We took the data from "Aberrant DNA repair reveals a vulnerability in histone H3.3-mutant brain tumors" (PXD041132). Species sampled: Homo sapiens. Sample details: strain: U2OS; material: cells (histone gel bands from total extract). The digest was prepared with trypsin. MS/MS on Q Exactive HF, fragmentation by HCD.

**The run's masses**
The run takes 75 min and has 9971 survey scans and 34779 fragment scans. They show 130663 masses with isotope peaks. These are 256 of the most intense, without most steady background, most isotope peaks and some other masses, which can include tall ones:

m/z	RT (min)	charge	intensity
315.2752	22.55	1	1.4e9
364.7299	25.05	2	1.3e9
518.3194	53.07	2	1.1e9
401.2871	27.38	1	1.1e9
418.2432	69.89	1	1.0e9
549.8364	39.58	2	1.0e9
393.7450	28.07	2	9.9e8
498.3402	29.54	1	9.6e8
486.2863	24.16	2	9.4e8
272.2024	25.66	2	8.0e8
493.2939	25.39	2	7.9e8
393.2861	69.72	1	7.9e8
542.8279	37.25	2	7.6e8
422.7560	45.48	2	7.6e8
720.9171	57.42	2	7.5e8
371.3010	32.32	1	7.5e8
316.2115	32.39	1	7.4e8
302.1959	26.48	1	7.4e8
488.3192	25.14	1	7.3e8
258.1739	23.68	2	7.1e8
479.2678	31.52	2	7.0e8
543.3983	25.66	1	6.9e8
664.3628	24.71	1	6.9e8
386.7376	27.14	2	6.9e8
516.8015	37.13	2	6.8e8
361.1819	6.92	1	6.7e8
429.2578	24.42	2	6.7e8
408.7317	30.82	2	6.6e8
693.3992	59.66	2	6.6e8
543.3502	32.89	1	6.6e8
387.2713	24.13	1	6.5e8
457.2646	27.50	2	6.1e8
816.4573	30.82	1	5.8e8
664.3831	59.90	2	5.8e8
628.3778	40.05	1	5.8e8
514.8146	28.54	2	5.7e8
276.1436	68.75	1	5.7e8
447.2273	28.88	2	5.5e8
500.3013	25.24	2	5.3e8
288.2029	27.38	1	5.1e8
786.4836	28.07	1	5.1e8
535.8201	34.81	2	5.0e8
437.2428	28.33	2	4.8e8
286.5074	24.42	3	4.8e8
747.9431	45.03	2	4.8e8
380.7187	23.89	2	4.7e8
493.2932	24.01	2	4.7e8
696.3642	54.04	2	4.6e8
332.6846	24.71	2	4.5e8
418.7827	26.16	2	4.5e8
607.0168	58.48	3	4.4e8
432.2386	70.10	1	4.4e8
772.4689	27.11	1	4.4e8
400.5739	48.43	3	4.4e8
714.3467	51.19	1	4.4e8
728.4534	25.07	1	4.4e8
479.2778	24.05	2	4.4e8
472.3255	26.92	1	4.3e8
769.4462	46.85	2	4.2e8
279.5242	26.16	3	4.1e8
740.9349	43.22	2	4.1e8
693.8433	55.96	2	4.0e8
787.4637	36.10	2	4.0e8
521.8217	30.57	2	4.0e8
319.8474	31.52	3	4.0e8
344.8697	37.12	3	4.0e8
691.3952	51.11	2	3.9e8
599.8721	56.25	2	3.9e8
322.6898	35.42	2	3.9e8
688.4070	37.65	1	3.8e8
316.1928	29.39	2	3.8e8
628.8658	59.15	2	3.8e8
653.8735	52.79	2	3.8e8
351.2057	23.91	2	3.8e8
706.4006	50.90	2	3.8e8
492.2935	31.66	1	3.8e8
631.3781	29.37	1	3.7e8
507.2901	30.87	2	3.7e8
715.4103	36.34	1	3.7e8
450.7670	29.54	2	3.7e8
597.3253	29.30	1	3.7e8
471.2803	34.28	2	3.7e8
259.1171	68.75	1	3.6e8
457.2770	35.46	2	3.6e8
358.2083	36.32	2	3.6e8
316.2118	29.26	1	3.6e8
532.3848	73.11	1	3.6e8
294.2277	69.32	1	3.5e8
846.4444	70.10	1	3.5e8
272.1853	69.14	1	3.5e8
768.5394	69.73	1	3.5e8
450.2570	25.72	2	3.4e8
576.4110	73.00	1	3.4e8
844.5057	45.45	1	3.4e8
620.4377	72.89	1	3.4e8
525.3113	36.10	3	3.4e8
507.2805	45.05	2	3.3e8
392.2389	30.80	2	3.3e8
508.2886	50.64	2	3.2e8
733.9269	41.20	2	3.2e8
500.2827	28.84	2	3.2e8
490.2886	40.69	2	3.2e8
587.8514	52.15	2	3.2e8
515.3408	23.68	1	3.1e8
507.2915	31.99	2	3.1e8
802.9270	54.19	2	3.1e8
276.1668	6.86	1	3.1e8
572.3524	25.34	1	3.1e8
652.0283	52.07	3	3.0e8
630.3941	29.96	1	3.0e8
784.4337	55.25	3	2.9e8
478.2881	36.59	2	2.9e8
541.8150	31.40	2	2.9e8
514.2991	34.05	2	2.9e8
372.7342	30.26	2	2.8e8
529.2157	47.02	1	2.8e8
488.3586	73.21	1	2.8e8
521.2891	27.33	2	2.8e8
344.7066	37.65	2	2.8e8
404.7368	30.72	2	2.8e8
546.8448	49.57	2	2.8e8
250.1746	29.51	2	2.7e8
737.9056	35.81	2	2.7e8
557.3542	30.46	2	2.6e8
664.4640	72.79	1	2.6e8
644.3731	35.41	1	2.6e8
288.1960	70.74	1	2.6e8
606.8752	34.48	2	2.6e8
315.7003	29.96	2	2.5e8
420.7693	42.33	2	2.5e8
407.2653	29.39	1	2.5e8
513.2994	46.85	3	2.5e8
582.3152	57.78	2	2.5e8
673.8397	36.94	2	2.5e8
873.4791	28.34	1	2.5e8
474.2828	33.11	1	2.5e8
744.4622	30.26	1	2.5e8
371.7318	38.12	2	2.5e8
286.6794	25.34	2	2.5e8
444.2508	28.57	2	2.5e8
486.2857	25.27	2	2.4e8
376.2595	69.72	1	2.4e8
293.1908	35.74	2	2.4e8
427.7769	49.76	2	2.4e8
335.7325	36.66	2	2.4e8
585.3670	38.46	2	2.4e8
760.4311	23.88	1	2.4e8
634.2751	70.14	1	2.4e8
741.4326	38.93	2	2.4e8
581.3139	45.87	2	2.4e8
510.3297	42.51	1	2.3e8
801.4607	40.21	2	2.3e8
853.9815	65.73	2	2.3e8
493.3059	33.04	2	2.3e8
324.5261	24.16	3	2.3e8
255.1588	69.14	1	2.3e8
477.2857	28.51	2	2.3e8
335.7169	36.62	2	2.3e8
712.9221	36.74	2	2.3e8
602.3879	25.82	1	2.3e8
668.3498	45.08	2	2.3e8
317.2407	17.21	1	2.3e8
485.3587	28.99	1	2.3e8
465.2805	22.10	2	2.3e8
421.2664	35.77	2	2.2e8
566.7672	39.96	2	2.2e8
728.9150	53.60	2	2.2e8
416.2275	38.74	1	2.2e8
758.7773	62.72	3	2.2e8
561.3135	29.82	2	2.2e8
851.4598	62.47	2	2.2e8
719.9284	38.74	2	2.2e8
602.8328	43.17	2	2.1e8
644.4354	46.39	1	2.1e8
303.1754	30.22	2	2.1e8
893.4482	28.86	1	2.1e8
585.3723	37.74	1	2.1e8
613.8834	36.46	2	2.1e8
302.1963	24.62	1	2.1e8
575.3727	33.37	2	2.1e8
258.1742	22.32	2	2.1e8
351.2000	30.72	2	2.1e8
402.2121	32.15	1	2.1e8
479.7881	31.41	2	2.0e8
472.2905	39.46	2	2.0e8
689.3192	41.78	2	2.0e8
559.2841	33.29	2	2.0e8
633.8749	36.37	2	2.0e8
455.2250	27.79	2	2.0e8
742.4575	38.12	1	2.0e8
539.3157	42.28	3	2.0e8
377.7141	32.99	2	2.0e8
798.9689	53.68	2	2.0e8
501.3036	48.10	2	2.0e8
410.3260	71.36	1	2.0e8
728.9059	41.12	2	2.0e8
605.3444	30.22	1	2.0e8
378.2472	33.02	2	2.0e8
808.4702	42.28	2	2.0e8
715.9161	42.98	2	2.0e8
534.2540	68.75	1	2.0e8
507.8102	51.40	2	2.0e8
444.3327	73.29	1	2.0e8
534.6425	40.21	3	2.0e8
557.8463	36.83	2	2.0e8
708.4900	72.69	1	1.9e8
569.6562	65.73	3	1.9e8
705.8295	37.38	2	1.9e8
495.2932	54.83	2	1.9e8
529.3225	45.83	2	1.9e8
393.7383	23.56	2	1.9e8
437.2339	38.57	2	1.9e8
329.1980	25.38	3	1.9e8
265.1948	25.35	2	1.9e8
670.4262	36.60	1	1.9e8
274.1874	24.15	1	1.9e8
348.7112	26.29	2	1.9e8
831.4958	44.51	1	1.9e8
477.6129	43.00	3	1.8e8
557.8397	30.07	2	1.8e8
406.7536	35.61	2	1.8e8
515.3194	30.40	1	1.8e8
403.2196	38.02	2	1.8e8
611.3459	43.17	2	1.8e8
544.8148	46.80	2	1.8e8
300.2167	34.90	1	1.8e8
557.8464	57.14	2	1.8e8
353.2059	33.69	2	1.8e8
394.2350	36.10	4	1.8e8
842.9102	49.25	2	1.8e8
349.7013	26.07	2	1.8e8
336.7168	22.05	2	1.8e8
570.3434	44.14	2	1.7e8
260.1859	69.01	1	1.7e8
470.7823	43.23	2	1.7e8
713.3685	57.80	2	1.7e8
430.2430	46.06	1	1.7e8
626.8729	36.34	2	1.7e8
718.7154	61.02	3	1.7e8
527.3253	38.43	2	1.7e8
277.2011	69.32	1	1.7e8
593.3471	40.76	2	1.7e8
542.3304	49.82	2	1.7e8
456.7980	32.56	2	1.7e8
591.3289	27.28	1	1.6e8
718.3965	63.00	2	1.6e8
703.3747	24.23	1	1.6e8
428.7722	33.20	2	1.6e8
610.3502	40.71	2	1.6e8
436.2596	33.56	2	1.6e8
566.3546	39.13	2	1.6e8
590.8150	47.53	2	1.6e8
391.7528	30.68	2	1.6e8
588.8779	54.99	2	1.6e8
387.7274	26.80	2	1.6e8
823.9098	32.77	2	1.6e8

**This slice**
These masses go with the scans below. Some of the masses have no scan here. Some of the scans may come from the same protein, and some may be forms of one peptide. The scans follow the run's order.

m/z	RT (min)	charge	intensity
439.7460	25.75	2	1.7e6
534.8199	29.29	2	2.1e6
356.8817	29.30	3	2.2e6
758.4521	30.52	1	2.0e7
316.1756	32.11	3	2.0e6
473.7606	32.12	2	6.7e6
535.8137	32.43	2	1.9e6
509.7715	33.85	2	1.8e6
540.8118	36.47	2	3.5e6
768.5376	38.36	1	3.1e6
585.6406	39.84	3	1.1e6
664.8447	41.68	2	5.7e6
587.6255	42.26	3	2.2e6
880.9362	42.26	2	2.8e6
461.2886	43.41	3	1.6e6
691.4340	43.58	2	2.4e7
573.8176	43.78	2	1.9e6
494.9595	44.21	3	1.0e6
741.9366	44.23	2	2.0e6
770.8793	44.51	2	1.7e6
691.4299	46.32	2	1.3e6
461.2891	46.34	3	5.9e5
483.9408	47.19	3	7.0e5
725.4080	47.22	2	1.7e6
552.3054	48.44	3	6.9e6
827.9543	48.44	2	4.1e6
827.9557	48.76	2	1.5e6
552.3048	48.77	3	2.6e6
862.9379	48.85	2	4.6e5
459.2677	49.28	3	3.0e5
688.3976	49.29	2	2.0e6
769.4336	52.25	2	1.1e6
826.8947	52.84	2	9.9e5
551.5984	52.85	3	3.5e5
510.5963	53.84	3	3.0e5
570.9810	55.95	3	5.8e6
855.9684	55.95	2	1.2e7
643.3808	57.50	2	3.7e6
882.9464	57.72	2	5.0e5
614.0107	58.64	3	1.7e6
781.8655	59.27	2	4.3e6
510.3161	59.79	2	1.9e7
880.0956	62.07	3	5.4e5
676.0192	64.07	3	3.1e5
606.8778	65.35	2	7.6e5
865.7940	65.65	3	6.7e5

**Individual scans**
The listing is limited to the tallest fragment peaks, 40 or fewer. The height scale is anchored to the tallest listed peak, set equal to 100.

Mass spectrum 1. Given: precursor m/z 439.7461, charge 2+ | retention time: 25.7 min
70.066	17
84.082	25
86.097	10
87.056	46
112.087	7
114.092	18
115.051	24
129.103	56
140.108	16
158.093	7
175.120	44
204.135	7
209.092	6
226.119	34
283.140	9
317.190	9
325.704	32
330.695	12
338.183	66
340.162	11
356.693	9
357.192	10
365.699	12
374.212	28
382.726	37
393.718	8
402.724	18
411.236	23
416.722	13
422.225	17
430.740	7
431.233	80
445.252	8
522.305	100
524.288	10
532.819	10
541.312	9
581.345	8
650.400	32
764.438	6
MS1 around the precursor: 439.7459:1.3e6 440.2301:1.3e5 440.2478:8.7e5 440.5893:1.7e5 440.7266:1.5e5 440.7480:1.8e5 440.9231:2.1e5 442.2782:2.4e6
Plausible peptides: {"GGNKK(prop)YR": 0.90}
Source protein: Small ribosomal subunit protein eS8 (RPS8, P62241)
Peak assignments:
imm K-NH3	84.08
a2+	87.06
imm R-NH3	112.09
b2+	115.05
y1-NH3+	158.09
y1+	175.12
y4-NH3++	317.19
y4++	325.70
y2+	338.18
b4-NH3+	340.16
b4+	357.19
y5-NH3++	374.21
y5++	382.73
y6-NH3++	402.72
y6++	411.24
prec-H2O++	430.74
prec-NH3++	431.23
y3+	522.31
b5-NH3+	524.29
b5+	541.31
y4+	650.40
y5+	764.44

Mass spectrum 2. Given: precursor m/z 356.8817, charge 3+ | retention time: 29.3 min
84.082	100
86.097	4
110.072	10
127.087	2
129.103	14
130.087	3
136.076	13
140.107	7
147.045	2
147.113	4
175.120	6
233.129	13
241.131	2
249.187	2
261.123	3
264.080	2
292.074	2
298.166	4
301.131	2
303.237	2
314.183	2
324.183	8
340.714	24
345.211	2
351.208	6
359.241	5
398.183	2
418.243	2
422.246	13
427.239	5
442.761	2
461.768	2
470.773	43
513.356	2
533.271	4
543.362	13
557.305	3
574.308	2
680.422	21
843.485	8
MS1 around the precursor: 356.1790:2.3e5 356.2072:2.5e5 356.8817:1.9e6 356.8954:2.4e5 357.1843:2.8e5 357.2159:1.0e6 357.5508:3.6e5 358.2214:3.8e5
Plausible peptides: {"KPYHK(prop)K(prop)R": 0.90}
Source protein: Small ribosomal subunit protein eS8 (RPS8, P62241)
Peak assignments:
imm K-NH3	84.08
imm H	110.07
imm Y	136.08
y1+	175.12
internal-PY-CO	233.13
internal-PY	261.12
internal-YH	301.13
y6+++	314.18
y4++	340.71
prec-NH3+++	351.21
y2+	359.24
internal-PYH	398.18
y5++	422.25
y6++	470.77
y3+	543.36
y4+	680.42
y5+	843.49

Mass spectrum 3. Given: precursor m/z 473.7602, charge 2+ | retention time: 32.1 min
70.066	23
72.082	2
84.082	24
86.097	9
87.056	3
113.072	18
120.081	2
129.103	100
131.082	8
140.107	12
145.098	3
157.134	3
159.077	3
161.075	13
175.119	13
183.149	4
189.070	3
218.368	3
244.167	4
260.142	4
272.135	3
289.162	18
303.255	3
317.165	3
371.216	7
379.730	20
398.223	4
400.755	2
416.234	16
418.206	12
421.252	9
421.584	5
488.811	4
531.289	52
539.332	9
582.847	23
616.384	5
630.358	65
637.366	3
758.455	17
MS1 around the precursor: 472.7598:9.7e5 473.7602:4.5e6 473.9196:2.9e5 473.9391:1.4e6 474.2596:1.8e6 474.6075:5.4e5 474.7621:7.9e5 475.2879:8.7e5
Plausible peptides: {"GMKVIENR": 0.99}
Source protein: Tropomyosin alpha-4 chain (TPM4, P67936) (or a close relative)
Peak assignments:
imm V	72.08
imm K-NH3	84.08
imm L/I	86.10
imm N	87.06
a2+	161.08
y1+	175.12
b2+	189.07
internal-MK	260.14
y2-NH3+	272.14
y2+	289.16
b3+	317.17
y6-NH3++	371.22
y6++	379.73
b4-H2O+	398.22
b4+	416.23
y3+	418.21
y4+	531.29
y5+	630.36
y6+	758.46

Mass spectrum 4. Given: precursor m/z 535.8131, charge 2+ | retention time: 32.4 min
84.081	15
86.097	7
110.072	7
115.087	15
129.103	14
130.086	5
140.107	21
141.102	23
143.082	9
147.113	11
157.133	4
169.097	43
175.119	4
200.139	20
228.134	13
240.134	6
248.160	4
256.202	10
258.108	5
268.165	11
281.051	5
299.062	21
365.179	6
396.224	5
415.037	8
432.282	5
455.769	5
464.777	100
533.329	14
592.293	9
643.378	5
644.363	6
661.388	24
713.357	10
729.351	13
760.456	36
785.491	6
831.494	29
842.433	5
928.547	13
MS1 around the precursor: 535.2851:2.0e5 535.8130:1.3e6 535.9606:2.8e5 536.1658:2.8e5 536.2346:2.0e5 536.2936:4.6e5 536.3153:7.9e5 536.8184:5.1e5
Plausible peptides: {"AAPAVQTK(prop)TK": 0.90}
Source protein: Trifunctional enzyme subunit beta, mitochondrial (HADHB, P55084)
Peak assignments:
imm K-NH3	84.08
a2+	115.09
y1-H2O+	129.10
y1-NH3+	130.09
internal-AP-CO	141.10
b2+	143.08
y1+	147.11
internal-AP	169.10
internal-VQ-CO	200.14
internal-VQ	228.13
b3+	240.13
y2+	248.16
internal-PAV	268.17
internal-PAVQ	396.22
y3+	432.28
y8-H2O++	455.77
y8++	464.78
y4+	533.33
y5-H2O+	643.38
y5-NH3+	644.36
y5+	661.39
y6+	760.46
y7+	831.49
y8+	928.55

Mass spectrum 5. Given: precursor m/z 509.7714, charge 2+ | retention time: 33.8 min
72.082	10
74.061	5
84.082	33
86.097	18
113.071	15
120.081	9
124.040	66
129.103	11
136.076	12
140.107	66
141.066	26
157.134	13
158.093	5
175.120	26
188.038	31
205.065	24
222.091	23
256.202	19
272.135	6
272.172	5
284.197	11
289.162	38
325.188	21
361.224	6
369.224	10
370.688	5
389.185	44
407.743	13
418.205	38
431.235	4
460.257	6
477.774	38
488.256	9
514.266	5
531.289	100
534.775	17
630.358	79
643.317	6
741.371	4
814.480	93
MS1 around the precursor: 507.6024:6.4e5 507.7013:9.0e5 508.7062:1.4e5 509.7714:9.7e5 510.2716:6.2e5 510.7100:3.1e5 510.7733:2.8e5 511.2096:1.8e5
Compared with scan 3, this peptide measures about 72.02 Da heavier. Recurring here: scan 3's y1+, y2+, y3+, y4+ and y5+. Moved by the same mass: scan 3's b3+ to 389.19, b4+ to 488.26.
Plausible peptides: {"GM(ox)K(prop)VIENR": 0.90}
Source protein: Tropomyosin alpha-4 chain (TPM4, P67936) (or a close relative)
Peak assignments:
imm V	72.08
imm L/I	86.10
b2-CH4SO+	141.07
y1-NH3+	158.09
y1+	175.12
b2+	205.07
internal-K(prop)V-CO	256.20
y2-NH3+	272.14
internal-K(prop)V	284.20
y2+	289.16
b3-CH4SO+	325.19
b3+	389.19
y6++	407.74
y3+	418.21
internal-M(ox)K(prop)V	431.24
a4+	460.26
prec-CH4SO++	477.77
b4+	488.26
y4-NH3+	514.27
y4+	531.29
y5+	630.36
y6+	814.48

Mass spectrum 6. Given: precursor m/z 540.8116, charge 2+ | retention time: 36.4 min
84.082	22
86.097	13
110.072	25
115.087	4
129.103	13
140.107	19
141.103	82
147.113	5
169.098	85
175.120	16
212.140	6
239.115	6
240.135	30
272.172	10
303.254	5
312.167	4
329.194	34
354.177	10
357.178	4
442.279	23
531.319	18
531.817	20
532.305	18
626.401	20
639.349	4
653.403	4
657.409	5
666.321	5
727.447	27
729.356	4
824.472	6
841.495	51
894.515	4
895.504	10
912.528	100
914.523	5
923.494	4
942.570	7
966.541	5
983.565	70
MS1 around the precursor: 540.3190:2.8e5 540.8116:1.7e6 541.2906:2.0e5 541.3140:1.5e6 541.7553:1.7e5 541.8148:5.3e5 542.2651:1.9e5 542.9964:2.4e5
Plausible peptides: {"PAANTK(prop)IGPR": 0.90}
Source protein: Small ribosomal subunit protein eS8 (RPS8, P62241)
Peak assignments:
imm L/I	86.10
a2+	141.10
b2+	169.10
y1+	175.12
a3+	212.14
b3+	240.14
y2+	272.17
y3-NH3+	312.17
y3+	329.19
b4+	354.18
y4+	442.28
prec-NH3++	532.31
y5+	626.40
b6+	639.35
y6+	727.45
y7-NH3+	824.47
y7+	841.50
y8-H2O+	894.52
y8-NH3+	895.50
y8+	912.53
y9-NH3+	966.54
y9+	983.57

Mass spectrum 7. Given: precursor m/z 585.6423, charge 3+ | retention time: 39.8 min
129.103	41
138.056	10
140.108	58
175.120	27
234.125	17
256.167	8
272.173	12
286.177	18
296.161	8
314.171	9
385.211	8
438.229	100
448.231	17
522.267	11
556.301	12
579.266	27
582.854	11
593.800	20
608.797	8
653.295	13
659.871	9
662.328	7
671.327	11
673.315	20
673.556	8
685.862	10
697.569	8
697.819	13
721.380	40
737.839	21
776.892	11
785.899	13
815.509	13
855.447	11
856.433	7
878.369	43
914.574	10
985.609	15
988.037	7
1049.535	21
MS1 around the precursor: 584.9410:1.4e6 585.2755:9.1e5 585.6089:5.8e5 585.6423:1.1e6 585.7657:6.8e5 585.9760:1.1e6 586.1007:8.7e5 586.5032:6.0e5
Plausible peptides: {"K(prop)EAALHGHK(prop)DFHPR": 0.70, "(prop)-KEAALHGHK(prop)DFHPR": 0.20}
Source protein: Ras-related protein Rab-34 (RAB34, Q9BZG1)
Peak assignments (best match):
y1+	175.12
internal-AAL	256.17
y2+	272.17
a2+	286.18
b2-H2O+	296.16
b2+	314.17
b3+	385.21
y4+	556.30
y9++	593.80
y5+	671.33
y11++	685.86
y12++	721.38
y13-H2O++	776.89
y13++	785.90
y6+	855.45
y8+	1049.54

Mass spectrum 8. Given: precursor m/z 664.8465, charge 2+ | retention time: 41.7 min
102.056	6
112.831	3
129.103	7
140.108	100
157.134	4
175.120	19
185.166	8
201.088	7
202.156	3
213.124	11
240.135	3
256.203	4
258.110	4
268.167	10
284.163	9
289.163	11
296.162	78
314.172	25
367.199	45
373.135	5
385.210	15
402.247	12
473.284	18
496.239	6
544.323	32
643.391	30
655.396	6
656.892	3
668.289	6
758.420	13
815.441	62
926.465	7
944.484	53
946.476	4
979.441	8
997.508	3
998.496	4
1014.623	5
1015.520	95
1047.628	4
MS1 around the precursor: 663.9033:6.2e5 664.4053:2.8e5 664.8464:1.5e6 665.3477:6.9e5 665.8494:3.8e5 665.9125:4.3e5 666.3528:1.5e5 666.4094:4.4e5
Plausible peptides: {"EK(prop)AEGDVAALNR": 0.90}
Source protein: Tropomyosin alpha-4 chain (TPM4, P67936)
Peak assignments:
a1+	102.06
y1+	175.12
internal-AE	201.09
internal-AEG	258.11
y2+	289.16
b2-H2O+	296.16
b2+	314.17
b3-H2O+	367.20
internal-AEGD	373.14
b3+	385.21
y3+	402.25
y4+	473.28
b4-H2O+	496.24
y5+	544.32
y6+	643.39
b6-H2O+	668.29
y7+	758.42
y8+	815.44
y9-H2O+	926.47
y9+	944.48
y10-H2O+	997.51
y10-NH3+	998.50
y10+	1015.52

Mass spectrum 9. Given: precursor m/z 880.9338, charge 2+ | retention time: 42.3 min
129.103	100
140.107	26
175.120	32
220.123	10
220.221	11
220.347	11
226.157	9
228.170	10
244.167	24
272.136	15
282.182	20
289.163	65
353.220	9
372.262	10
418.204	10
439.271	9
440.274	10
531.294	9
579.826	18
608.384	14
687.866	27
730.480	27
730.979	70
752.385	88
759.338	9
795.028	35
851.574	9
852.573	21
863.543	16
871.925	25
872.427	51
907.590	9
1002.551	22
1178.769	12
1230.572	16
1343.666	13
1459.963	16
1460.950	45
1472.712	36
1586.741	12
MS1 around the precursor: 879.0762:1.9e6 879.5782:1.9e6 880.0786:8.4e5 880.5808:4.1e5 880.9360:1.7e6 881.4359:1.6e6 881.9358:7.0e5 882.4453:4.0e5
Compared with scan 5, the neutral mass is about 742.32 Da heavier. The peaks in common include that scan's y1+, y2+, y3+ and y4+. Shifted by that mass: scan 5's b4+ to 1230.57 (b11+ here).
Plausible peptides: {"AADESERGMK(prop)VIENR": 0.90}
Source protein: Tropomyosin alpha-4 chain (TPM4, P67936) (or a close relative)
Peak assignments:
y1+	175.12
y2-NH3+	272.14
y2+	289.16
y3+	418.20
y4+	531.29
y9++	579.83
y11++	687.87
y12++	752.39
b7+	759.34
prec-H2O++	871.93
prec-NH3++	872.43
y8+	1002.55
b11+	1230.57
b12+	1343.67
b13+	1472.71
b14+	1586.74

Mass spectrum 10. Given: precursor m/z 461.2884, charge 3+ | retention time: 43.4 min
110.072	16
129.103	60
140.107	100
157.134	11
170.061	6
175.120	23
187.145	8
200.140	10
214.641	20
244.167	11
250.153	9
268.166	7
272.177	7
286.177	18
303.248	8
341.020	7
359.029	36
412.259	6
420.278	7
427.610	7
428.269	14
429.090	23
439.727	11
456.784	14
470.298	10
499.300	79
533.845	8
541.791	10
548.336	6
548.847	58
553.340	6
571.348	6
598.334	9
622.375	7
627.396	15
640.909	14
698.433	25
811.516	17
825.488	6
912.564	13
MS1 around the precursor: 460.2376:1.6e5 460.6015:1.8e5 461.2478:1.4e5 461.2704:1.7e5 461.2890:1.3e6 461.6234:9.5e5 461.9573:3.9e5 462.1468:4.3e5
Plausible peptides: {"TK(prop)K(prop)TLAKPNIR": 0.90}
Source protein: Trifunctional enzyme subunit beta, mitochondrial (HADHB, P55084)
Peak assignments:
y1+	175.12
internal-AK	200.14
y4++	250.15
b2-H2O+	268.17
b2+	286.18
y10+++	427.61
y8++	456.78
b3+	470.30
y4+	499.30
y9++	548.85
b4-H2O+	553.34
b4+	571.35
y5+	627.40
y10++	640.91
y6+	698.43
y7+	811.52
y8+	912.56

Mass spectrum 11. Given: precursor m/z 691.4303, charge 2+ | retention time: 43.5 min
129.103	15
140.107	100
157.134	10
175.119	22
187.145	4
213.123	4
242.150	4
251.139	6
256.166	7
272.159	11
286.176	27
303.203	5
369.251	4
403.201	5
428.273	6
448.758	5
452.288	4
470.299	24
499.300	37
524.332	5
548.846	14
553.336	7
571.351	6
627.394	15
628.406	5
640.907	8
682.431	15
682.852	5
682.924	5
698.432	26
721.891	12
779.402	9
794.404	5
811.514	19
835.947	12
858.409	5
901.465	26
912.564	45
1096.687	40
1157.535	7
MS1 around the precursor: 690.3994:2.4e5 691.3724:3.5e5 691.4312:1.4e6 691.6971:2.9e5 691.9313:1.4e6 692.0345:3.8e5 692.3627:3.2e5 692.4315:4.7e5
Same neutral mass as scan 10, in a different charge state and at about the same time. Shared peaks include that scan's y1+, y4+, y5+, y6+, y7+, y8+, y9++ and y10++.
Plausible peptides: {"TK(prop)K(prop)TLAKPNIR": 0.90}
Source protein: Trifunctional enzyme subunit beta, mitochondrial (HADHB, P55084)
Peak assignments:
y1+	175.12
b2+	286.18
internal-K(prop)K(prop)	369.25
b3-H2O+	452.29
b3+	470.30
y4+	499.30
y9++	548.85
b4-H2O+	553.34
b4+	571.35
y5+	627.39
y10++	640.91
prec-H2O++	682.43
prec-NH3++	682.92
y6+	698.43
y7+	811.51
y8+	912.56
y9+	1096.69

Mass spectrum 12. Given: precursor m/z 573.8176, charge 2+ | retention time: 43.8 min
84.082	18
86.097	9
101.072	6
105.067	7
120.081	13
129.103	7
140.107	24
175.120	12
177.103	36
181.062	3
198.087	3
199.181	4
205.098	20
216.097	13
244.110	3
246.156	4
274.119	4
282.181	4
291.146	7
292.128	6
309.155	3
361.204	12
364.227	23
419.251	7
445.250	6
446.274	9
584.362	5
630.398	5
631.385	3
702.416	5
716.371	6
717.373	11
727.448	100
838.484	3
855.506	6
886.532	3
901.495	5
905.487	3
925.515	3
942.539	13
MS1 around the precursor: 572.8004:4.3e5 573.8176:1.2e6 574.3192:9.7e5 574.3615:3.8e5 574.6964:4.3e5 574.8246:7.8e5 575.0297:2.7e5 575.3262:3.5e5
Plausible peptides: {"GFSQPK(prop)SLAR": 0.90}
Source protein: Zinc finger protein 787 (ZNF787, Q6DD87)
Peak assignments:
imm L/I	86.10
imm Q	101.07
imm F	120.08
y1+	175.12
a2+	177.10
internal-SQ-H2O	198.09
b2+	205.10
internal-SQ	216.10
y2+	246.16
b3-H2O+	274.12
internal-PK(prop)	282.18
b3+	292.13
y6++	364.23
y7-H2O++	419.25
y4+	446.27
y5+	630.40
y6+	727.45
y7-NH3+	838.48
y7+	855.51
y8-NH3+	925.52
y8+	942.54

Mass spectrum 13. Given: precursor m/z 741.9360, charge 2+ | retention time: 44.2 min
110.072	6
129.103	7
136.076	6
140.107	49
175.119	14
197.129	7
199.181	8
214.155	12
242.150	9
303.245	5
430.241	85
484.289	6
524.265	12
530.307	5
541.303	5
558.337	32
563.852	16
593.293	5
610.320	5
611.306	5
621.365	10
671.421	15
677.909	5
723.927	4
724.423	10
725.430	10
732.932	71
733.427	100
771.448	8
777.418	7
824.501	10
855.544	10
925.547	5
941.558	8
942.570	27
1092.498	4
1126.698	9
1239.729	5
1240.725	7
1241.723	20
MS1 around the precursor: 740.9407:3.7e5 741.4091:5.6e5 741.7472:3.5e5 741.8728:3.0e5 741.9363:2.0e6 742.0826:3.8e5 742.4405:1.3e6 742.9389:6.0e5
Plausible peptides: {"QLDK(prop)SK(prop)LKPGTR": 0.90}
Source protein: 26S proteasome regulatory subunit 10B (PSMC6, P62333)
Peak assignments:
y1+	175.12
a2+	214.16
b2+	242.15
y4+	430.24
b4+	541.30
y5+	558.34
y9++	563.85
b5-H2O+	610.32
b5-NH3+	611.31
y10++	621.37
y6+	671.42
y11++	677.91
prec-H2O++	732.93
prec-NH3++	733.43
y7+	855.54
y8+	942.57
y9+	1126.70
y10+	1241.72

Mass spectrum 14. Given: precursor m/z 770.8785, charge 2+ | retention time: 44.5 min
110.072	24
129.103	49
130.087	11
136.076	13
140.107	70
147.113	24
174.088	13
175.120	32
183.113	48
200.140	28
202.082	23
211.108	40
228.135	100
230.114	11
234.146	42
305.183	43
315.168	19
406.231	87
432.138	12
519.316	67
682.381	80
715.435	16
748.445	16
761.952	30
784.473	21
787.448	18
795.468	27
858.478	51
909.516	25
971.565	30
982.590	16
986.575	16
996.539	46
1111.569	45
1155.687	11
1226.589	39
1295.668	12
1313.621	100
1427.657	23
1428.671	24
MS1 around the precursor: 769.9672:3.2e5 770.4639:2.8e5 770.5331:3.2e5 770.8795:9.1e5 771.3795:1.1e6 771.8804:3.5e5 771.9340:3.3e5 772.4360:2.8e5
Plausible peptides: {"INSDDSNLYLTASK": 0.99}
Source protein: Ras-related protein Rab-34 (RAB34, Q9BZG1)
Peak assignments:
y1-H2O+	129.10
y1-NH3+	130.09
imm Y	136.08
y1+	147.11
internal-NS-CO	174.09
a2+	200.14
internal-NS	202.08
b2-NH3+	211.11
b2+	228.14
y2+	234.15
y3+	305.18
b3+	315.17
y4+	406.23
internal-NSDD	432.14
y5+	519.32
y6+	682.38
y7+	795.47
y8+	909.52
y9+	996.54
y10+	1111.57
y11+	1226.59
y12+	1313.62
y13+	1427.66
y13+ 13C	1428.67

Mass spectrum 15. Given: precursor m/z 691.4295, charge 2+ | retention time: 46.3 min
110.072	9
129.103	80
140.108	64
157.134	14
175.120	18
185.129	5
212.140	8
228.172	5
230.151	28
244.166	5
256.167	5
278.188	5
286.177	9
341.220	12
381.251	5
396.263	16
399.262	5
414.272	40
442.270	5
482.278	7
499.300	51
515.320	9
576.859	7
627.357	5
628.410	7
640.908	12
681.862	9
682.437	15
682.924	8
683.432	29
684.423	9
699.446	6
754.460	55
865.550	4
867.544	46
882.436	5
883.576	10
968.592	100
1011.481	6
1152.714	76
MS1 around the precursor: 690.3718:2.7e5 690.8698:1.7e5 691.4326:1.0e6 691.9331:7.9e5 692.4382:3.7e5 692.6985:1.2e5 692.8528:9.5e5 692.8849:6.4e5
The same neutral mass as scan 10, at another charge, but 3 min later. A modification may sit on another residue here, which would move the fragments between the two sites. Shared peaks include that scan's y1+, y4+ and y10++.
Plausible peptides: {"TKK(prop)TLAK(prop)PNIR": 0.90}
Source protein: Trifunctional enzyme subunit beta, mitochondrial (HADHB, P55084)
Peak assignments:
internal-LA-CO	157.13
y1+	175.12
internal-LA	185.13
b2-H2O+	212.14
internal-AK(prop)-CO	228.17
b2+	230.15
internal-AK(prop)	256.17
internal-K(prop)T	286.18
b6-H2O++	341.22
internal-K(prop)TL-H2O	381.25
b3-H2O+	396.26
internal-K(prop)TL	399.26
b3+	414.27
y4-NH3+	482.28
y4+	499.30
b4+	515.32
y9++	576.86
b5+	628.41
y10++	640.91
prec-NH3++	682.92
b6+	699.45
y6+	754.46
b7-H2O+	865.55
y7+	867.54
y8+	968.59
y9+	1152.71

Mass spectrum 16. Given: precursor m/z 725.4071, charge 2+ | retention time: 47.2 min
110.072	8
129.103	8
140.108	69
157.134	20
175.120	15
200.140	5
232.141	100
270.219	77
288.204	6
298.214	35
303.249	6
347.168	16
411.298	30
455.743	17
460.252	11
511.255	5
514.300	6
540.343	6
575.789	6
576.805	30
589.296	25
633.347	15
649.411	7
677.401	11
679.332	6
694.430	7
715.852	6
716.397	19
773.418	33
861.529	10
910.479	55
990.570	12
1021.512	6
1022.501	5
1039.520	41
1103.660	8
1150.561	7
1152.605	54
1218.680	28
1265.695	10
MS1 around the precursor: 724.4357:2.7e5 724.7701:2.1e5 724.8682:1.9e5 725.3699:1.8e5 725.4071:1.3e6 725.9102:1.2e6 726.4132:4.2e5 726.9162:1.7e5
Plausible peptides: {"K(prop)LLEHK(prop)EIDGR": 0.85}
Source protein: 26S proteasome regulatory subunit 10B (PSMC6, P62333)
Peak assignments:
imm H	110.07
a1+	157.13
y1+	175.12
y2+	232.14
a2+	270.22
b2+	298.21
y3+	347.17
b3+	411.30
y7++	455.74
y4+	460.25
y8-H2O++	511.26
b4+	540.34
y9++	576.81
y5+	589.30
y10++	633.35
b5+	677.40
prec-H2O++	716.40
y6+	773.42
b6+	861.53
y7+	910.48
b7+	990.57
y8-H2O+	1021.51
y8-NH3+	1022.50
y8+	1039.52
b8+	1103.66
y9+	1152.61
b9+	1218.68
y10+	1265.70

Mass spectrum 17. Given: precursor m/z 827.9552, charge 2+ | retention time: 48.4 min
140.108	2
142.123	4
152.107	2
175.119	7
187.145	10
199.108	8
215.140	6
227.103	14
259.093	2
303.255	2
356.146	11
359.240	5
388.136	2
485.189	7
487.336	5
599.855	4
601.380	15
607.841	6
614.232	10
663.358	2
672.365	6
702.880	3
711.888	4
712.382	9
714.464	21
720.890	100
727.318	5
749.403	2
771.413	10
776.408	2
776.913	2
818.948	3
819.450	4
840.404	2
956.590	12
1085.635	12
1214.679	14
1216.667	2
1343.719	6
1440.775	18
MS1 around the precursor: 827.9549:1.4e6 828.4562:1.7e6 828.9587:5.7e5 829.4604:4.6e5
Plausible peptides: {"LTPEEEEILNKK(prop)R": 0.85, "LTPEEEEILNK(prop)KR": 0.05}
Source protein: Small ribosomal subunit protein eS8 (RPS8, P62241)
Peak assignments (best match):
y1+	175.12
a2+	187.15
internal-TP	199.11
b2+	215.14
internal-PE	227.10
internal-EE	259.09
internal-PEE	356.15
y2+	359.24
internal-EEE	388.14
internal-PEEE	485.19
y3+	487.34
y4+	601.38
y9++	607.84
internal-PEEEE	614.23
y10-H2O++	663.36
y10++	672.37
y11-H2O++	711.89
y11-NH3++	712.38
y5+	714.46
y11++	720.89
internal-PEEEEI	727.32
y12++	771.41
prec-H2O++	818.95
prec-NH3++	819.45
y7+	956.59
y8+	1085.64
y9+	1214.68
y10+	1343.72
y11+	1440.78

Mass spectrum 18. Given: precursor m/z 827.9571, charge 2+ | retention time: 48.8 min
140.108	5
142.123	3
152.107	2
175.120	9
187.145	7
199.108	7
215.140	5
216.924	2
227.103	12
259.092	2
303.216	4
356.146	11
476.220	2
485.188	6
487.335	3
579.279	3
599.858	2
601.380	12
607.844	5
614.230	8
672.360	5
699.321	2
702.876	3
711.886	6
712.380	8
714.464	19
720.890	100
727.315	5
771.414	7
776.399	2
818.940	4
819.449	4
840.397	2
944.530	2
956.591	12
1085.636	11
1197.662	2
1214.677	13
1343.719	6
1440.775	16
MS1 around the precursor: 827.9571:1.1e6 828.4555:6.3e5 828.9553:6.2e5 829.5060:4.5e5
The same precursor as scan 17 and at about the same time. A modification may sit on another residue here, which would move the fragments between the two sites. Recurring here: scan 17's y8+, y9+, y9++, y10+, y10++, y11+, y11++ and y12++.
Plausible peptides: {"LTPEEEEILNK(prop)KR": 0.85}
Source protein: Small ribosomal subunit protein eS8 (RPS8, P62241)
Peak assignments:
y1+	175.12
a2+	187.15
internal-TP	199.11
b2+	215.14
internal-PE	227.10
internal-EE	259.09
y2+	303.22
internal-PEE	356.15
internal-PEEE	485.19
y3+	487.34
y4+	601.38
y9++	607.84
internal-PEEEE	614.23
y10++	672.36
b6+	699.32
y11-H2O++	711.89
y11-NH3++	712.38
y5+	714.46
y11++	720.89
internal-PEEEEI	727.32
y12++	771.41
prec-NH3++	819.45
y7+	956.59
y8+	1085.64
y9+	1214.68
y10+	1343.72
y11+	1440.78

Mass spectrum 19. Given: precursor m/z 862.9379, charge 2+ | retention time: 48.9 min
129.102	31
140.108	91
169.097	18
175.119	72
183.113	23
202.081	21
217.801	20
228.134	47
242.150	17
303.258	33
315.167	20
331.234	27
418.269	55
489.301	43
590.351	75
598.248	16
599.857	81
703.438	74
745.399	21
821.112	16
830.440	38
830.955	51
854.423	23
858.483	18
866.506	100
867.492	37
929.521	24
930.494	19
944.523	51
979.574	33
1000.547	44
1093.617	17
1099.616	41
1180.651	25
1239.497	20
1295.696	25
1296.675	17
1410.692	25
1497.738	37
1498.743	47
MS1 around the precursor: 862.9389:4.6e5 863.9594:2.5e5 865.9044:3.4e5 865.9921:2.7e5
Against scan 14, this peptide measures about 184.12 Da heavier. Shared peaks include scan 14's b2+ and b3+. Shifted by that mass: that scan's y1+ to 331.23 (y2+ here), y2+ to 418.27 (y3+ here), y3+ to 489.30 (y4+ here), y4+ to 590.35 (y5+ here), y5+ to 703.44 (y6+ here).
Plausible peptides: {"INSDDSNLYLTASK(prop)K": 0.90}
Source protein: Ras-related protein Rab-34 (RAB34, Q9BZG1)
Peak assignments:
y1-H2O+	129.10
internal-NS	202.08
b2+	228.13
b3+	315.17
y2+	331.23
y3+	418.27
y4+	489.30
y5+	590.35
y6+	703.44
prec-NH3++	854.42
y7+	866.51
y8+	979.57
y9+	1093.62
y10+	1180.65
y11+	1295.70
y12+	1410.69
y13+	1497.74
y13+ 13C	1498.74

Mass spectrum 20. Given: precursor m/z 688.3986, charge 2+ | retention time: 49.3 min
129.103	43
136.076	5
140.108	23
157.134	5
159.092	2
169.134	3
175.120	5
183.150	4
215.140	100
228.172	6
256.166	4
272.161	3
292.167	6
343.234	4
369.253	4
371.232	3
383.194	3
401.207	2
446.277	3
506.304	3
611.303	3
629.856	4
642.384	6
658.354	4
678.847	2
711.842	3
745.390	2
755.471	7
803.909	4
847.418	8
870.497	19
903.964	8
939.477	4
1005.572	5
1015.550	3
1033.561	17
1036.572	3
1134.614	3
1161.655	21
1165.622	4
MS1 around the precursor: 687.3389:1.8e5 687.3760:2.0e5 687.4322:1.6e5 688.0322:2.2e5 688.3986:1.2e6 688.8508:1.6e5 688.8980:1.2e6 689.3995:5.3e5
Plausible peptides: {"KLESK(prop)LDYKPV": 0.90}
Source protein: 26S proteasome regulatory subunit 10B (PSMC6, P62333)
Peak assignments:
imm Y	136.08
y2+	215.14
internal-SK(prop)	272.16
internal-YK	292.17
y3+	343.23
b3+	371.23
internal-ESK(prop)-H2O	383.19
internal-ESK(prop)	401.21
y4+	506.30
b10++	629.86
b5+	642.38
b6+	755.47
b7+	870.50
y8+	1005.57
b8-H2O+	1015.55
b8+	1033.56
y9+	1134.61
b9+	1161.66

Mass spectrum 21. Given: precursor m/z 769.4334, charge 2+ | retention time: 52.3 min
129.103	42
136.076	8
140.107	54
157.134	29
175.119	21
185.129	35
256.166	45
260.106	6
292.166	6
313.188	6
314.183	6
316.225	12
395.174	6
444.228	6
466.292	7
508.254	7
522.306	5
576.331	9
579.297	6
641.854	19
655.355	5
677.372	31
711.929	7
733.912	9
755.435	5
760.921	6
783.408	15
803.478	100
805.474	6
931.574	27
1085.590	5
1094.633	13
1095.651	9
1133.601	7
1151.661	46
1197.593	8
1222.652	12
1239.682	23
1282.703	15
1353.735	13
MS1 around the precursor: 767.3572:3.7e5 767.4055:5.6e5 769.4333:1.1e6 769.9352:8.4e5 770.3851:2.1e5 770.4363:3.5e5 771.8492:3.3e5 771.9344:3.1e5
Plausible peptides: {"ALAMGYKPK(prop)AYLR": 0.85}
Source protein: Trifunctional enzyme subunit beta, mitochondrial (HADHB, P55084)
Peak assignments:
imm Y	136.08
a2+	157.13
y1+	175.12
b2+	185.13
b3+	256.17
internal-AMG	260.11
internal-YK	292.17
b5+	444.23
y7++	466.29
y4+	522.31
y9++	576.33
y10++	641.85
y11++	677.37
y12++	733.91
prec-NH3++	760.92
y6+	803.48
y7+	931.57
y8+	1094.63
y9+	1151.66
y10+	1282.70
y11+	1353.74

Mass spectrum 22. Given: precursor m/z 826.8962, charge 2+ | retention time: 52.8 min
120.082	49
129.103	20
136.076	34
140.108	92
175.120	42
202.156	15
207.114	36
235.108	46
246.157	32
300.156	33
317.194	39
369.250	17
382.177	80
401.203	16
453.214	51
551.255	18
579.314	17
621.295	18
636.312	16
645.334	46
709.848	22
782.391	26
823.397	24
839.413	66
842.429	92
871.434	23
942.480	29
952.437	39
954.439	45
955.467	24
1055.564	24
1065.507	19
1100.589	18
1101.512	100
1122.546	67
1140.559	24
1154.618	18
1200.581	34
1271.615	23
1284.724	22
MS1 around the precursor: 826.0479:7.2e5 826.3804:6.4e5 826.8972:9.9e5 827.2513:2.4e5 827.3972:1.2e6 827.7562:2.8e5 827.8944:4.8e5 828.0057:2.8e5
Plausible peptides: {"AYFAVFDGHGGVDAAR": 0.99}
Source protein: Protein phosphatase 1F (PPM1F, P49593)
Peak assignments:
imm F	120.08
imm Y	136.08
y1+	175.12
a2+	207.11
b2+	235.11
y2+	246.16
y3+	317.19
b3+	382.18
b4+	453.21
y11++	551.26
y13++	636.31
y7+	645.33
y14++	709.85
y8+	782.39
y9+	839.41
y10+	954.44
y11+	1101.51
y12+	1200.58
y13+	1271.62

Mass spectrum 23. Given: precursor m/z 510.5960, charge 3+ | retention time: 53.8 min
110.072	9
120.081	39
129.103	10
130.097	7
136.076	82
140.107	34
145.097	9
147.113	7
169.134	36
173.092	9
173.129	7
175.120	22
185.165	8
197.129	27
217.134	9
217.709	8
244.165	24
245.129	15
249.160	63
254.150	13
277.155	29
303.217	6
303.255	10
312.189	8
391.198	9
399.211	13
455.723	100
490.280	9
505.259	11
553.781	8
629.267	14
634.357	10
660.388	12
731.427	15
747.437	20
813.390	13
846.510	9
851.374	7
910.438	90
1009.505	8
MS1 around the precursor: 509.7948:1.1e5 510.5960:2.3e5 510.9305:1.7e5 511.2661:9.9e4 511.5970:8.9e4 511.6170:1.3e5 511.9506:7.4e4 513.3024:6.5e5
Plausible peptides: {"YLFPVPK(prop)DDSHR": 0.90}
Source protein: U3 small nucleolar ribonucleoprotein protein IMP4 (IMP4, Q96G21)
Peak assignments:
imm H	110.07
imm F	120.08
imm Y	136.08
internal-PV-CO	169.13
y1+	175.12
internal-PV	197.13
internal-FP-CO	217.13
internal-FP	245.13
a2+	249.16
b2+	277.16
y3+	399.21
y7++	455.72
y8++	505.26
y9++	553.78
y5+	629.27
y6+	813.39
y7+	910.44
y8+	1009.51

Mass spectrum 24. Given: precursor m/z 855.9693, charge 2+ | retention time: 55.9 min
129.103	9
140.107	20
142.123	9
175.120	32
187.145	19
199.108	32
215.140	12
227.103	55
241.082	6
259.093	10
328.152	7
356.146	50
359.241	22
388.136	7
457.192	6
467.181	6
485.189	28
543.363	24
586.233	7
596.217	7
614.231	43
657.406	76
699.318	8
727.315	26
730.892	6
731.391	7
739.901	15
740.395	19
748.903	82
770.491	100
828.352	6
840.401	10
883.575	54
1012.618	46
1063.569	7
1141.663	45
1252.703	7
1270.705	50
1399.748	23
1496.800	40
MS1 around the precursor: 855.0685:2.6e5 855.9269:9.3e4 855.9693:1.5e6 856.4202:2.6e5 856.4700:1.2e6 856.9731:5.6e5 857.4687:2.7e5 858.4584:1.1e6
Against scan 18, this peptide measures about 56.02 Da heavier. Shared peaks include that scan's b2+, b6+ and y1+. Shifted by that mass: scan 18's y2+ to 359.24, y3+ to 543.36, y4+ to 657.41, y5+ to 770.49, y7+ to 1012.62.
Plausible peptides: {"LTPEEEEILNK(prop)K(prop)R": 0.90}
Source protein: Small ribosomal subunit protein eS8 (RPS8, P62241)
Peak assignments:
y1+	175.12
a2+	187.15
internal-TP	199.11
b2+	215.14
internal-PE	227.10
internal-EE-H2O	241.08
internal-EE	259.09
internal-TPE	328.15
internal-PEE	356.15
y2+	359.24
internal-EEE	388.14
internal-TPEE	457.19
internal-PEEE	485.19
y3+	543.36
internal-PEEEE	614.23
y4+	657.41
b6+	699.32
internal-PEEEEI	727.32
y11-H2O++	739.90
y11-NH3++	740.40
y11++	748.90
y5+	770.49
y6+	883.58
y7+	1012.62
y8+	1141.66
y9-H2O+	1252.70
y9+	1270.71
y10+	1399.75
y11+	1496.80

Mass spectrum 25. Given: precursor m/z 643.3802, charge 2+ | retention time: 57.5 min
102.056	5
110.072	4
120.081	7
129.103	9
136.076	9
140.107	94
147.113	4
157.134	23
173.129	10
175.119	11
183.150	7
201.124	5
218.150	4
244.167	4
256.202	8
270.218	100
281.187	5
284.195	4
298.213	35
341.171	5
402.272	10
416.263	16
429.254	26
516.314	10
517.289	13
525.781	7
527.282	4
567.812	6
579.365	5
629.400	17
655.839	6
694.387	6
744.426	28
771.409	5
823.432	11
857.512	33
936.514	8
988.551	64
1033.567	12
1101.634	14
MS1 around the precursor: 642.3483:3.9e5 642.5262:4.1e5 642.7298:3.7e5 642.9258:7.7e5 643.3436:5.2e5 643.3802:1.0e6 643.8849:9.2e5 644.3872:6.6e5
Plausible peptides: {"K(prop)LMLDLNK(prop)AK": 0.85, "(prop)-KLMLDLNK(prop)AK": 0.05}
Source protein: Trifunctional enzyme subunit beta, mitochondrial (HADHB, P55084)
Peak assignments (best match):
y1-H2O+	129.10
y1+	147.11
a1+	157.13
y2-NH3+	201.12
y2+	218.15
a2+	270.22
b2-NH3+	281.19
b2+	298.21
y3+	402.27
b3+	429.25
y4+	516.31
internal-DLNK(prop)	527.28
y5+	629.40
y6+	744.43
y7+	857.51
y8+	988.55
y9+	1101.63

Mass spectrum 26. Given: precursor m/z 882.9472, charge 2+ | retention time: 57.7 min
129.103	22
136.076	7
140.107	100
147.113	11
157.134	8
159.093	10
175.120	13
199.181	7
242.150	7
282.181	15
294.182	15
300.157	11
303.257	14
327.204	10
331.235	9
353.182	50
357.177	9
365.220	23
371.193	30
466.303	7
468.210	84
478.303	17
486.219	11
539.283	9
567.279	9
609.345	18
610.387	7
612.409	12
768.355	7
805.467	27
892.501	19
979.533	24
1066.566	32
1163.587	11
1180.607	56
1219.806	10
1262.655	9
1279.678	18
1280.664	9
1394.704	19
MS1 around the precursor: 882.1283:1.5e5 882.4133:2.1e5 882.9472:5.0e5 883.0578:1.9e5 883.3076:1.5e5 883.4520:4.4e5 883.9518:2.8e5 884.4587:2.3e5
Plausible peptides: {"EGK(prop)DVNSSSPVMLAFK": 0.90}
Source protein: Translin-associated protein X (TSNAX, Q99598)
Peak assignments:
y1-H2O+	129.10
y1+	147.11
internal-GK(prop)	242.15
y2+	294.18
internal-K(prop)D	300.16
b3-H2O+	353.18
internal-GK(prop)D	357.18
y3+	365.22
b3+	371.19
b4-H2O+	468.21
y4+	478.30
b4+	486.22
b5-H2O+	567.28
y5+	609.35
b7-H2O+	768.36
y7+	805.47
y8+	892.50
y9+	979.53
y10+	1066.57
y11-NH3+	1163.59
y11+	1180.61
y12-NH3+	1262.66
y12+	1279.68
y13+	1394.70

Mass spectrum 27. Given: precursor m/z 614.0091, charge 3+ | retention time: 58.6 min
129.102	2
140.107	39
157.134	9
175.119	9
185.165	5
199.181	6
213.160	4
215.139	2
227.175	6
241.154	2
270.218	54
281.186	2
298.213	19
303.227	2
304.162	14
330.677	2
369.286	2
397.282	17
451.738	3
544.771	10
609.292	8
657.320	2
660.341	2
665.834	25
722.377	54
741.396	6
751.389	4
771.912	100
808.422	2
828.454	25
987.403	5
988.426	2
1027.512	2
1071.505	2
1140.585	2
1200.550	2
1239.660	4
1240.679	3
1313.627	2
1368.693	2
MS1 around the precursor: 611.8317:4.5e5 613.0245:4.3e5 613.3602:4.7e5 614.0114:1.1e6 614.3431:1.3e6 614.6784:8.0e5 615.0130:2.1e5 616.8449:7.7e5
Plausible peptides: {"K(prop)LVILEGELERAEER": 0.90}
Source protein: Tropomyosin alpha-4 chain (TPM4, P67936)
Peak assignments:
a1+	157.13
y1+	175.12
internal-LV-CO	185.17
internal-IL-CO	199.18
internal-LV	213.16
internal-IL	227.18
a2+	270.22
b2-NH3+	281.19
b2+	298.21
b5-H2O++	303.23
y2+	304.16
y5++	330.68
a3+	369.29
b3+	397.28
y7++	451.74
y9++	544.77
y10++	609.29
y11-NH3++	657.32
y5+	660.34
y11++	665.83
y12++	722.38
y13++	771.91
y14++	828.45
y9-NH3+	1071.51
y10-NH3+	1200.55
y11-NH3+	1313.63

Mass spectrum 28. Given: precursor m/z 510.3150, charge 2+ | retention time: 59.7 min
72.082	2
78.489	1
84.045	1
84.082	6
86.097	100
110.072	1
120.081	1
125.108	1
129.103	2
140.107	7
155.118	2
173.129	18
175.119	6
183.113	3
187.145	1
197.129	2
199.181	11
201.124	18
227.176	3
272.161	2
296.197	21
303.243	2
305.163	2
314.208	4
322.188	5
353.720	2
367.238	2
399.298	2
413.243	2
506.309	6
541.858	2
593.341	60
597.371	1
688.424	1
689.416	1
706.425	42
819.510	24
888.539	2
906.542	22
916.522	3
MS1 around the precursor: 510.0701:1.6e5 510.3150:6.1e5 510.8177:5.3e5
Plausible peptides: {"LSLISK(prop)FR": 0.90}
Source protein: Trifunctional enzyme subunit beta, mitochondrial (HADHB, P55084) (or a close relative)
Peak assignments:
imm L/I	86.10
imm F	120.08
a2+	173.13
y1+	175.12
b2-H2O+	183.11
internal-LI-CO	199.18
b2+	201.12
internal-LI	227.18
internal-SK(prop)	272.16
b3-H2O+	296.20
y2-NH3+	305.16
b3+	314.21
y2+	322.19
y5++	353.72
y3+	506.31
y4+	593.34
y5+	706.43
y6+	819.51
y7-H2O+	888.54
y7+	906.54

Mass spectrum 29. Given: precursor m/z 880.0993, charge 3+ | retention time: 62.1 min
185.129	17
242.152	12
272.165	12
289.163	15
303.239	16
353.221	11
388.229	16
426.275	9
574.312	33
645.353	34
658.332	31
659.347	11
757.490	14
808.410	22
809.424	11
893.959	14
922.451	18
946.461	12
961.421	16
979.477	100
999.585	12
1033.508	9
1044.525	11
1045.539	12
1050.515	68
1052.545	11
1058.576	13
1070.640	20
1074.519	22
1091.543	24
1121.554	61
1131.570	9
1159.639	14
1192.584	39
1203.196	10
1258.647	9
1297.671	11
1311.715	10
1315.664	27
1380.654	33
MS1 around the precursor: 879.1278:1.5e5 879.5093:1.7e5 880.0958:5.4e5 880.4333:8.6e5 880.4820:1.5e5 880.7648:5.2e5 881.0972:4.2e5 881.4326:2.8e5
Plausible peptides: {"IASPEGQDYLK(prop)GMAAAGNYAWVNR": 0.90}
Source protein: RNA-splicing ligase RtcB homolog (RTCB, Q9Y3I0)
Peak assignments:
b2+	185.13
internal-K(prop)G	242.15
b3+	272.17
y2+	289.16
y3+	388.23
y4+	574.31
y5+	645.35
b12++	658.33
y6+	808.41
y7+	922.45
b9+	961.42
y8+	979.48
y18-H2O++	1033.51
y9+	1050.52
b10+	1074.52
y10+	1121.55
y11+	1192.58
b11+	1258.65
b12+	1315.66
y13+	1380.65

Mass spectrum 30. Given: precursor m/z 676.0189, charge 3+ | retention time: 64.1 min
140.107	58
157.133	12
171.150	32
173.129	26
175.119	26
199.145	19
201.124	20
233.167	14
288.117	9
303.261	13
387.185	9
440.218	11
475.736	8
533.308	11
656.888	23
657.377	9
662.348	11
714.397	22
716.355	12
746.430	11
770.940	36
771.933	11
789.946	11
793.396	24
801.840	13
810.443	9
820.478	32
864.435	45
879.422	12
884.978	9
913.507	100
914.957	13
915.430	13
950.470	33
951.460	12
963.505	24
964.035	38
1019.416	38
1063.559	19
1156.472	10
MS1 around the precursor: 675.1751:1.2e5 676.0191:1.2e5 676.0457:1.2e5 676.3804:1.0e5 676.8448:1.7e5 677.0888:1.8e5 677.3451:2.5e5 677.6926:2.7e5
Plausible peptides: {"GLGHQVATDALVAMEK(prop)AMK": 0.25, "GLGHQVATDALVAMEKAMK(prop)": 0.10}
Source protein: RNA-splicing ligase RtcB homolog (RTCB, Q9Y3I0), if the peptide is right
Peak assignments (best match):
internal-ATD	288.12
internal-VATD	387.19
b9++	440.22
b10++	475.74
y4+	533.31
y5+	662.35
y6+	793.40
y7+	864.44
b9+	879.42
b10+	950.47
y8+	963.51
b11+	1063.56

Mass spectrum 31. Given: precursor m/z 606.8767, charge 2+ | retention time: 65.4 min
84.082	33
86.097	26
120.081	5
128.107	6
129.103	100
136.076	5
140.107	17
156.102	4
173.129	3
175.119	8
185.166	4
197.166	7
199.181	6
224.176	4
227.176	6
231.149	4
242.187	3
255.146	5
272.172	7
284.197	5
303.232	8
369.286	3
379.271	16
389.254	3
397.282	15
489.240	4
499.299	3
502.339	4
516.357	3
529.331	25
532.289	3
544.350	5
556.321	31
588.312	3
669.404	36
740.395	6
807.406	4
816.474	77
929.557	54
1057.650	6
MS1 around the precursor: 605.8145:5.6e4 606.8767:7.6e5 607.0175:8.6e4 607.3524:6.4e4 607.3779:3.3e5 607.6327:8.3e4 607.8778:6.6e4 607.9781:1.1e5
Plausible peptides: unidentified

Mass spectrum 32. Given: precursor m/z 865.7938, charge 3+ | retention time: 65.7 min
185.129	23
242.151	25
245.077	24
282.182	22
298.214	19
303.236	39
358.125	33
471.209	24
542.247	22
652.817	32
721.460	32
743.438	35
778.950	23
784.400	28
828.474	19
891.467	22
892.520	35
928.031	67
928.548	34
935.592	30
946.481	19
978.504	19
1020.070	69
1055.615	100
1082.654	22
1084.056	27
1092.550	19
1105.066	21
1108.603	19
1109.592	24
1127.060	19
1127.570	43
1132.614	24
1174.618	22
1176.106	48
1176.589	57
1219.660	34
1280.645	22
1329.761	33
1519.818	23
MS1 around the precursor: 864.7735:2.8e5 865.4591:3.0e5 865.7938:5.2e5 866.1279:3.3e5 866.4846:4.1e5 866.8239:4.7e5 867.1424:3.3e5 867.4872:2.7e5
Plausible peptides: {"AITTGLQEYVEAVSFQHFIK(prop)TR selected as M+1": 0.40}
Source protein: Translin-associated protein X (TSNAX, Q99598), if the peptide is right
Peak assignments:
b2+	185.13
y15-H2O++	946.48
y8+	1132.61
y9+	1219.66

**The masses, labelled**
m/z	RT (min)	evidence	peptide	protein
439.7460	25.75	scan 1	GGNKK(prop)YR	RPS8
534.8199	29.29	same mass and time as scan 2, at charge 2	KPYHK(prop)K(prop)R	RPS8
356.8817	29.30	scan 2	KPYHK(prop)K(prop)R	RPS8
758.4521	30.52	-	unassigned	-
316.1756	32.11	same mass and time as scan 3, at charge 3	GMKVIENR	TPM4 (or a close relative)
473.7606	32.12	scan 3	GMKVIENR	TPM4 (or a close relative)
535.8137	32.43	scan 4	AAPAVQTK(prop)TK	HADHB
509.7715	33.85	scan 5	GM(ox)K(prop)VIENR	TPM4 (or a close relative)
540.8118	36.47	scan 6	PAANTK(prop)IGPR	RPS8
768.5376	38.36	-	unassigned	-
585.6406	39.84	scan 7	K(prop)EAALHGHK(prop)DFHPR (site uncertain)	RAB34
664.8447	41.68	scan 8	EK(prop)AEGDVAALNR	TPM4
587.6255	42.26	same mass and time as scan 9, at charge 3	AADESERGMK(prop)VIENR	TPM4 (or a close relative)
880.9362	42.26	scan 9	AADESERGMK(prop)VIENR	TPM4 (or a close relative)
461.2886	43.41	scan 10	TK(prop)K(prop)TLAKPNIR	HADHB
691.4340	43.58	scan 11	TK(prop)K(prop)TLAKPNIR	HADHB
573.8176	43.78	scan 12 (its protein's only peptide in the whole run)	GFSQPK(prop)SLAR	ZNF787 (rests on one peptide)
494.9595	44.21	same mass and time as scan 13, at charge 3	QLDK(prop)SK(prop)LKPGTR	PSMC6
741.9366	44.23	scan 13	QLDK(prop)SK(prop)LKPGTR	PSMC6
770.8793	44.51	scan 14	INSDDSNLYLTASK	RAB34
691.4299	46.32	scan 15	TKK(prop)TLAK(prop)PNIR	HADHB
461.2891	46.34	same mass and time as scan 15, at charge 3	TKK(prop)TLAK(prop)PNIR	HADHB
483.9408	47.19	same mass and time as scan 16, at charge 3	K(prop)LLEHK(prop)EIDGR	PSMC6
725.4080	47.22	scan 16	K(prop)LLEHK(prop)EIDGR	PSMC6
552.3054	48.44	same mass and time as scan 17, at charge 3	LTPEEEEILNKK(prop)R (site uncertain)	RPS8
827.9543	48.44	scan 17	LTPEEEEILNKK(prop)R (site uncertain)	RPS8
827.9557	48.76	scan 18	LTPEEEEILNK(prop)KR	RPS8
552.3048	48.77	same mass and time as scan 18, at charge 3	LTPEEEEILNK(prop)KR	RPS8
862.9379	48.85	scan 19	INSDDSNLYLTASK(prop)K	RAB34
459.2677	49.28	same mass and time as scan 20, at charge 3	KLESK(prop)LDYKPV	PSMC6
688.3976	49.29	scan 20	KLESK(prop)LDYKPV	PSMC6
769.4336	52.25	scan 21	ALAMGYKPK(prop)AYLR	HADHB
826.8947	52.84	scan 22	AYFAVFDGHGGVDAAR	PPM1F
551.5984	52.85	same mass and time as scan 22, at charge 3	AYFAVFDGHGGVDAAR	PPM1F
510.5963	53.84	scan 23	YLFPVPK(prop)DDSHR	IMP4
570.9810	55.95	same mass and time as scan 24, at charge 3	LTPEEEEILNK(prop)K(prop)R	RPS8
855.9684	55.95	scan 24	LTPEEEEILNK(prop)K(prop)R	RPS8
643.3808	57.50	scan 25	K(prop)LMLDLNK(prop)AK (site uncertain)	HADHB
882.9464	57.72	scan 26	EGK(prop)DVNSSSPVMLAFK	TSNAX
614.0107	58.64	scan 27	K(prop)LVILEGELERAEER	TPM4
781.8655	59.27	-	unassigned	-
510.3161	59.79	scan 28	LSLISK(prop)FR	HADHB (or a close relative)
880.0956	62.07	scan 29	IASPEGQDYLK(prop)GMAAAGNYAWVNR	RTCB
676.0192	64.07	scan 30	GLGHQVATDALVAMEK(prop)AMK (only a guess)	RTCB, if the peptide is right
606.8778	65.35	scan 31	unassigned	-
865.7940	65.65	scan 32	AITTGLQEYVEAVSFQHFIK(prop)TR selected as M+1 (only a guess)	TSNAX, if the peptide is right

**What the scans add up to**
- Scans 1, 2, 6, 17, 18 and 24: 4 peptides of Small ribosomal subunit protein eS8 (RPS8, P62241). These scans cover residues 19-25, 32-41, 50-56 and 129-141 of its 208 residues.
- Scans 3, 5, 8, 9 and 27: 4 peptides of Tropomyosin alpha-4 chain (TPM4, P67936). These scans cover residues 43-54, 83-97 and 132-146 of its 248 residues. 2 of the peptides could also come from a close relative.
- Scans 4, 10, 11, 15, 21, 25 and 28: 5 peptides of Trifunctional enzyme subunit beta, mitochondrial (HADHB, P55084). These scans cover residues 34-52, 181-190, 196-203 and 326-338 of its 474 residues. 1 of the peptides could also come from a close relative.
- Scans 7, 14 and 19: 3 peptides of Ras-related protein Rab-34 (RAB34, Q9BZG1). These scans cover residues 22-35 and 239-253 of its 259 residues.
- Scans 13, 16 and 20: 3 peptides of 26S proteasome regulatory subunit 10B (PSMC6, P62333). These scans cover residues 15-25, 86-97 and 379-389 of its 389 residues.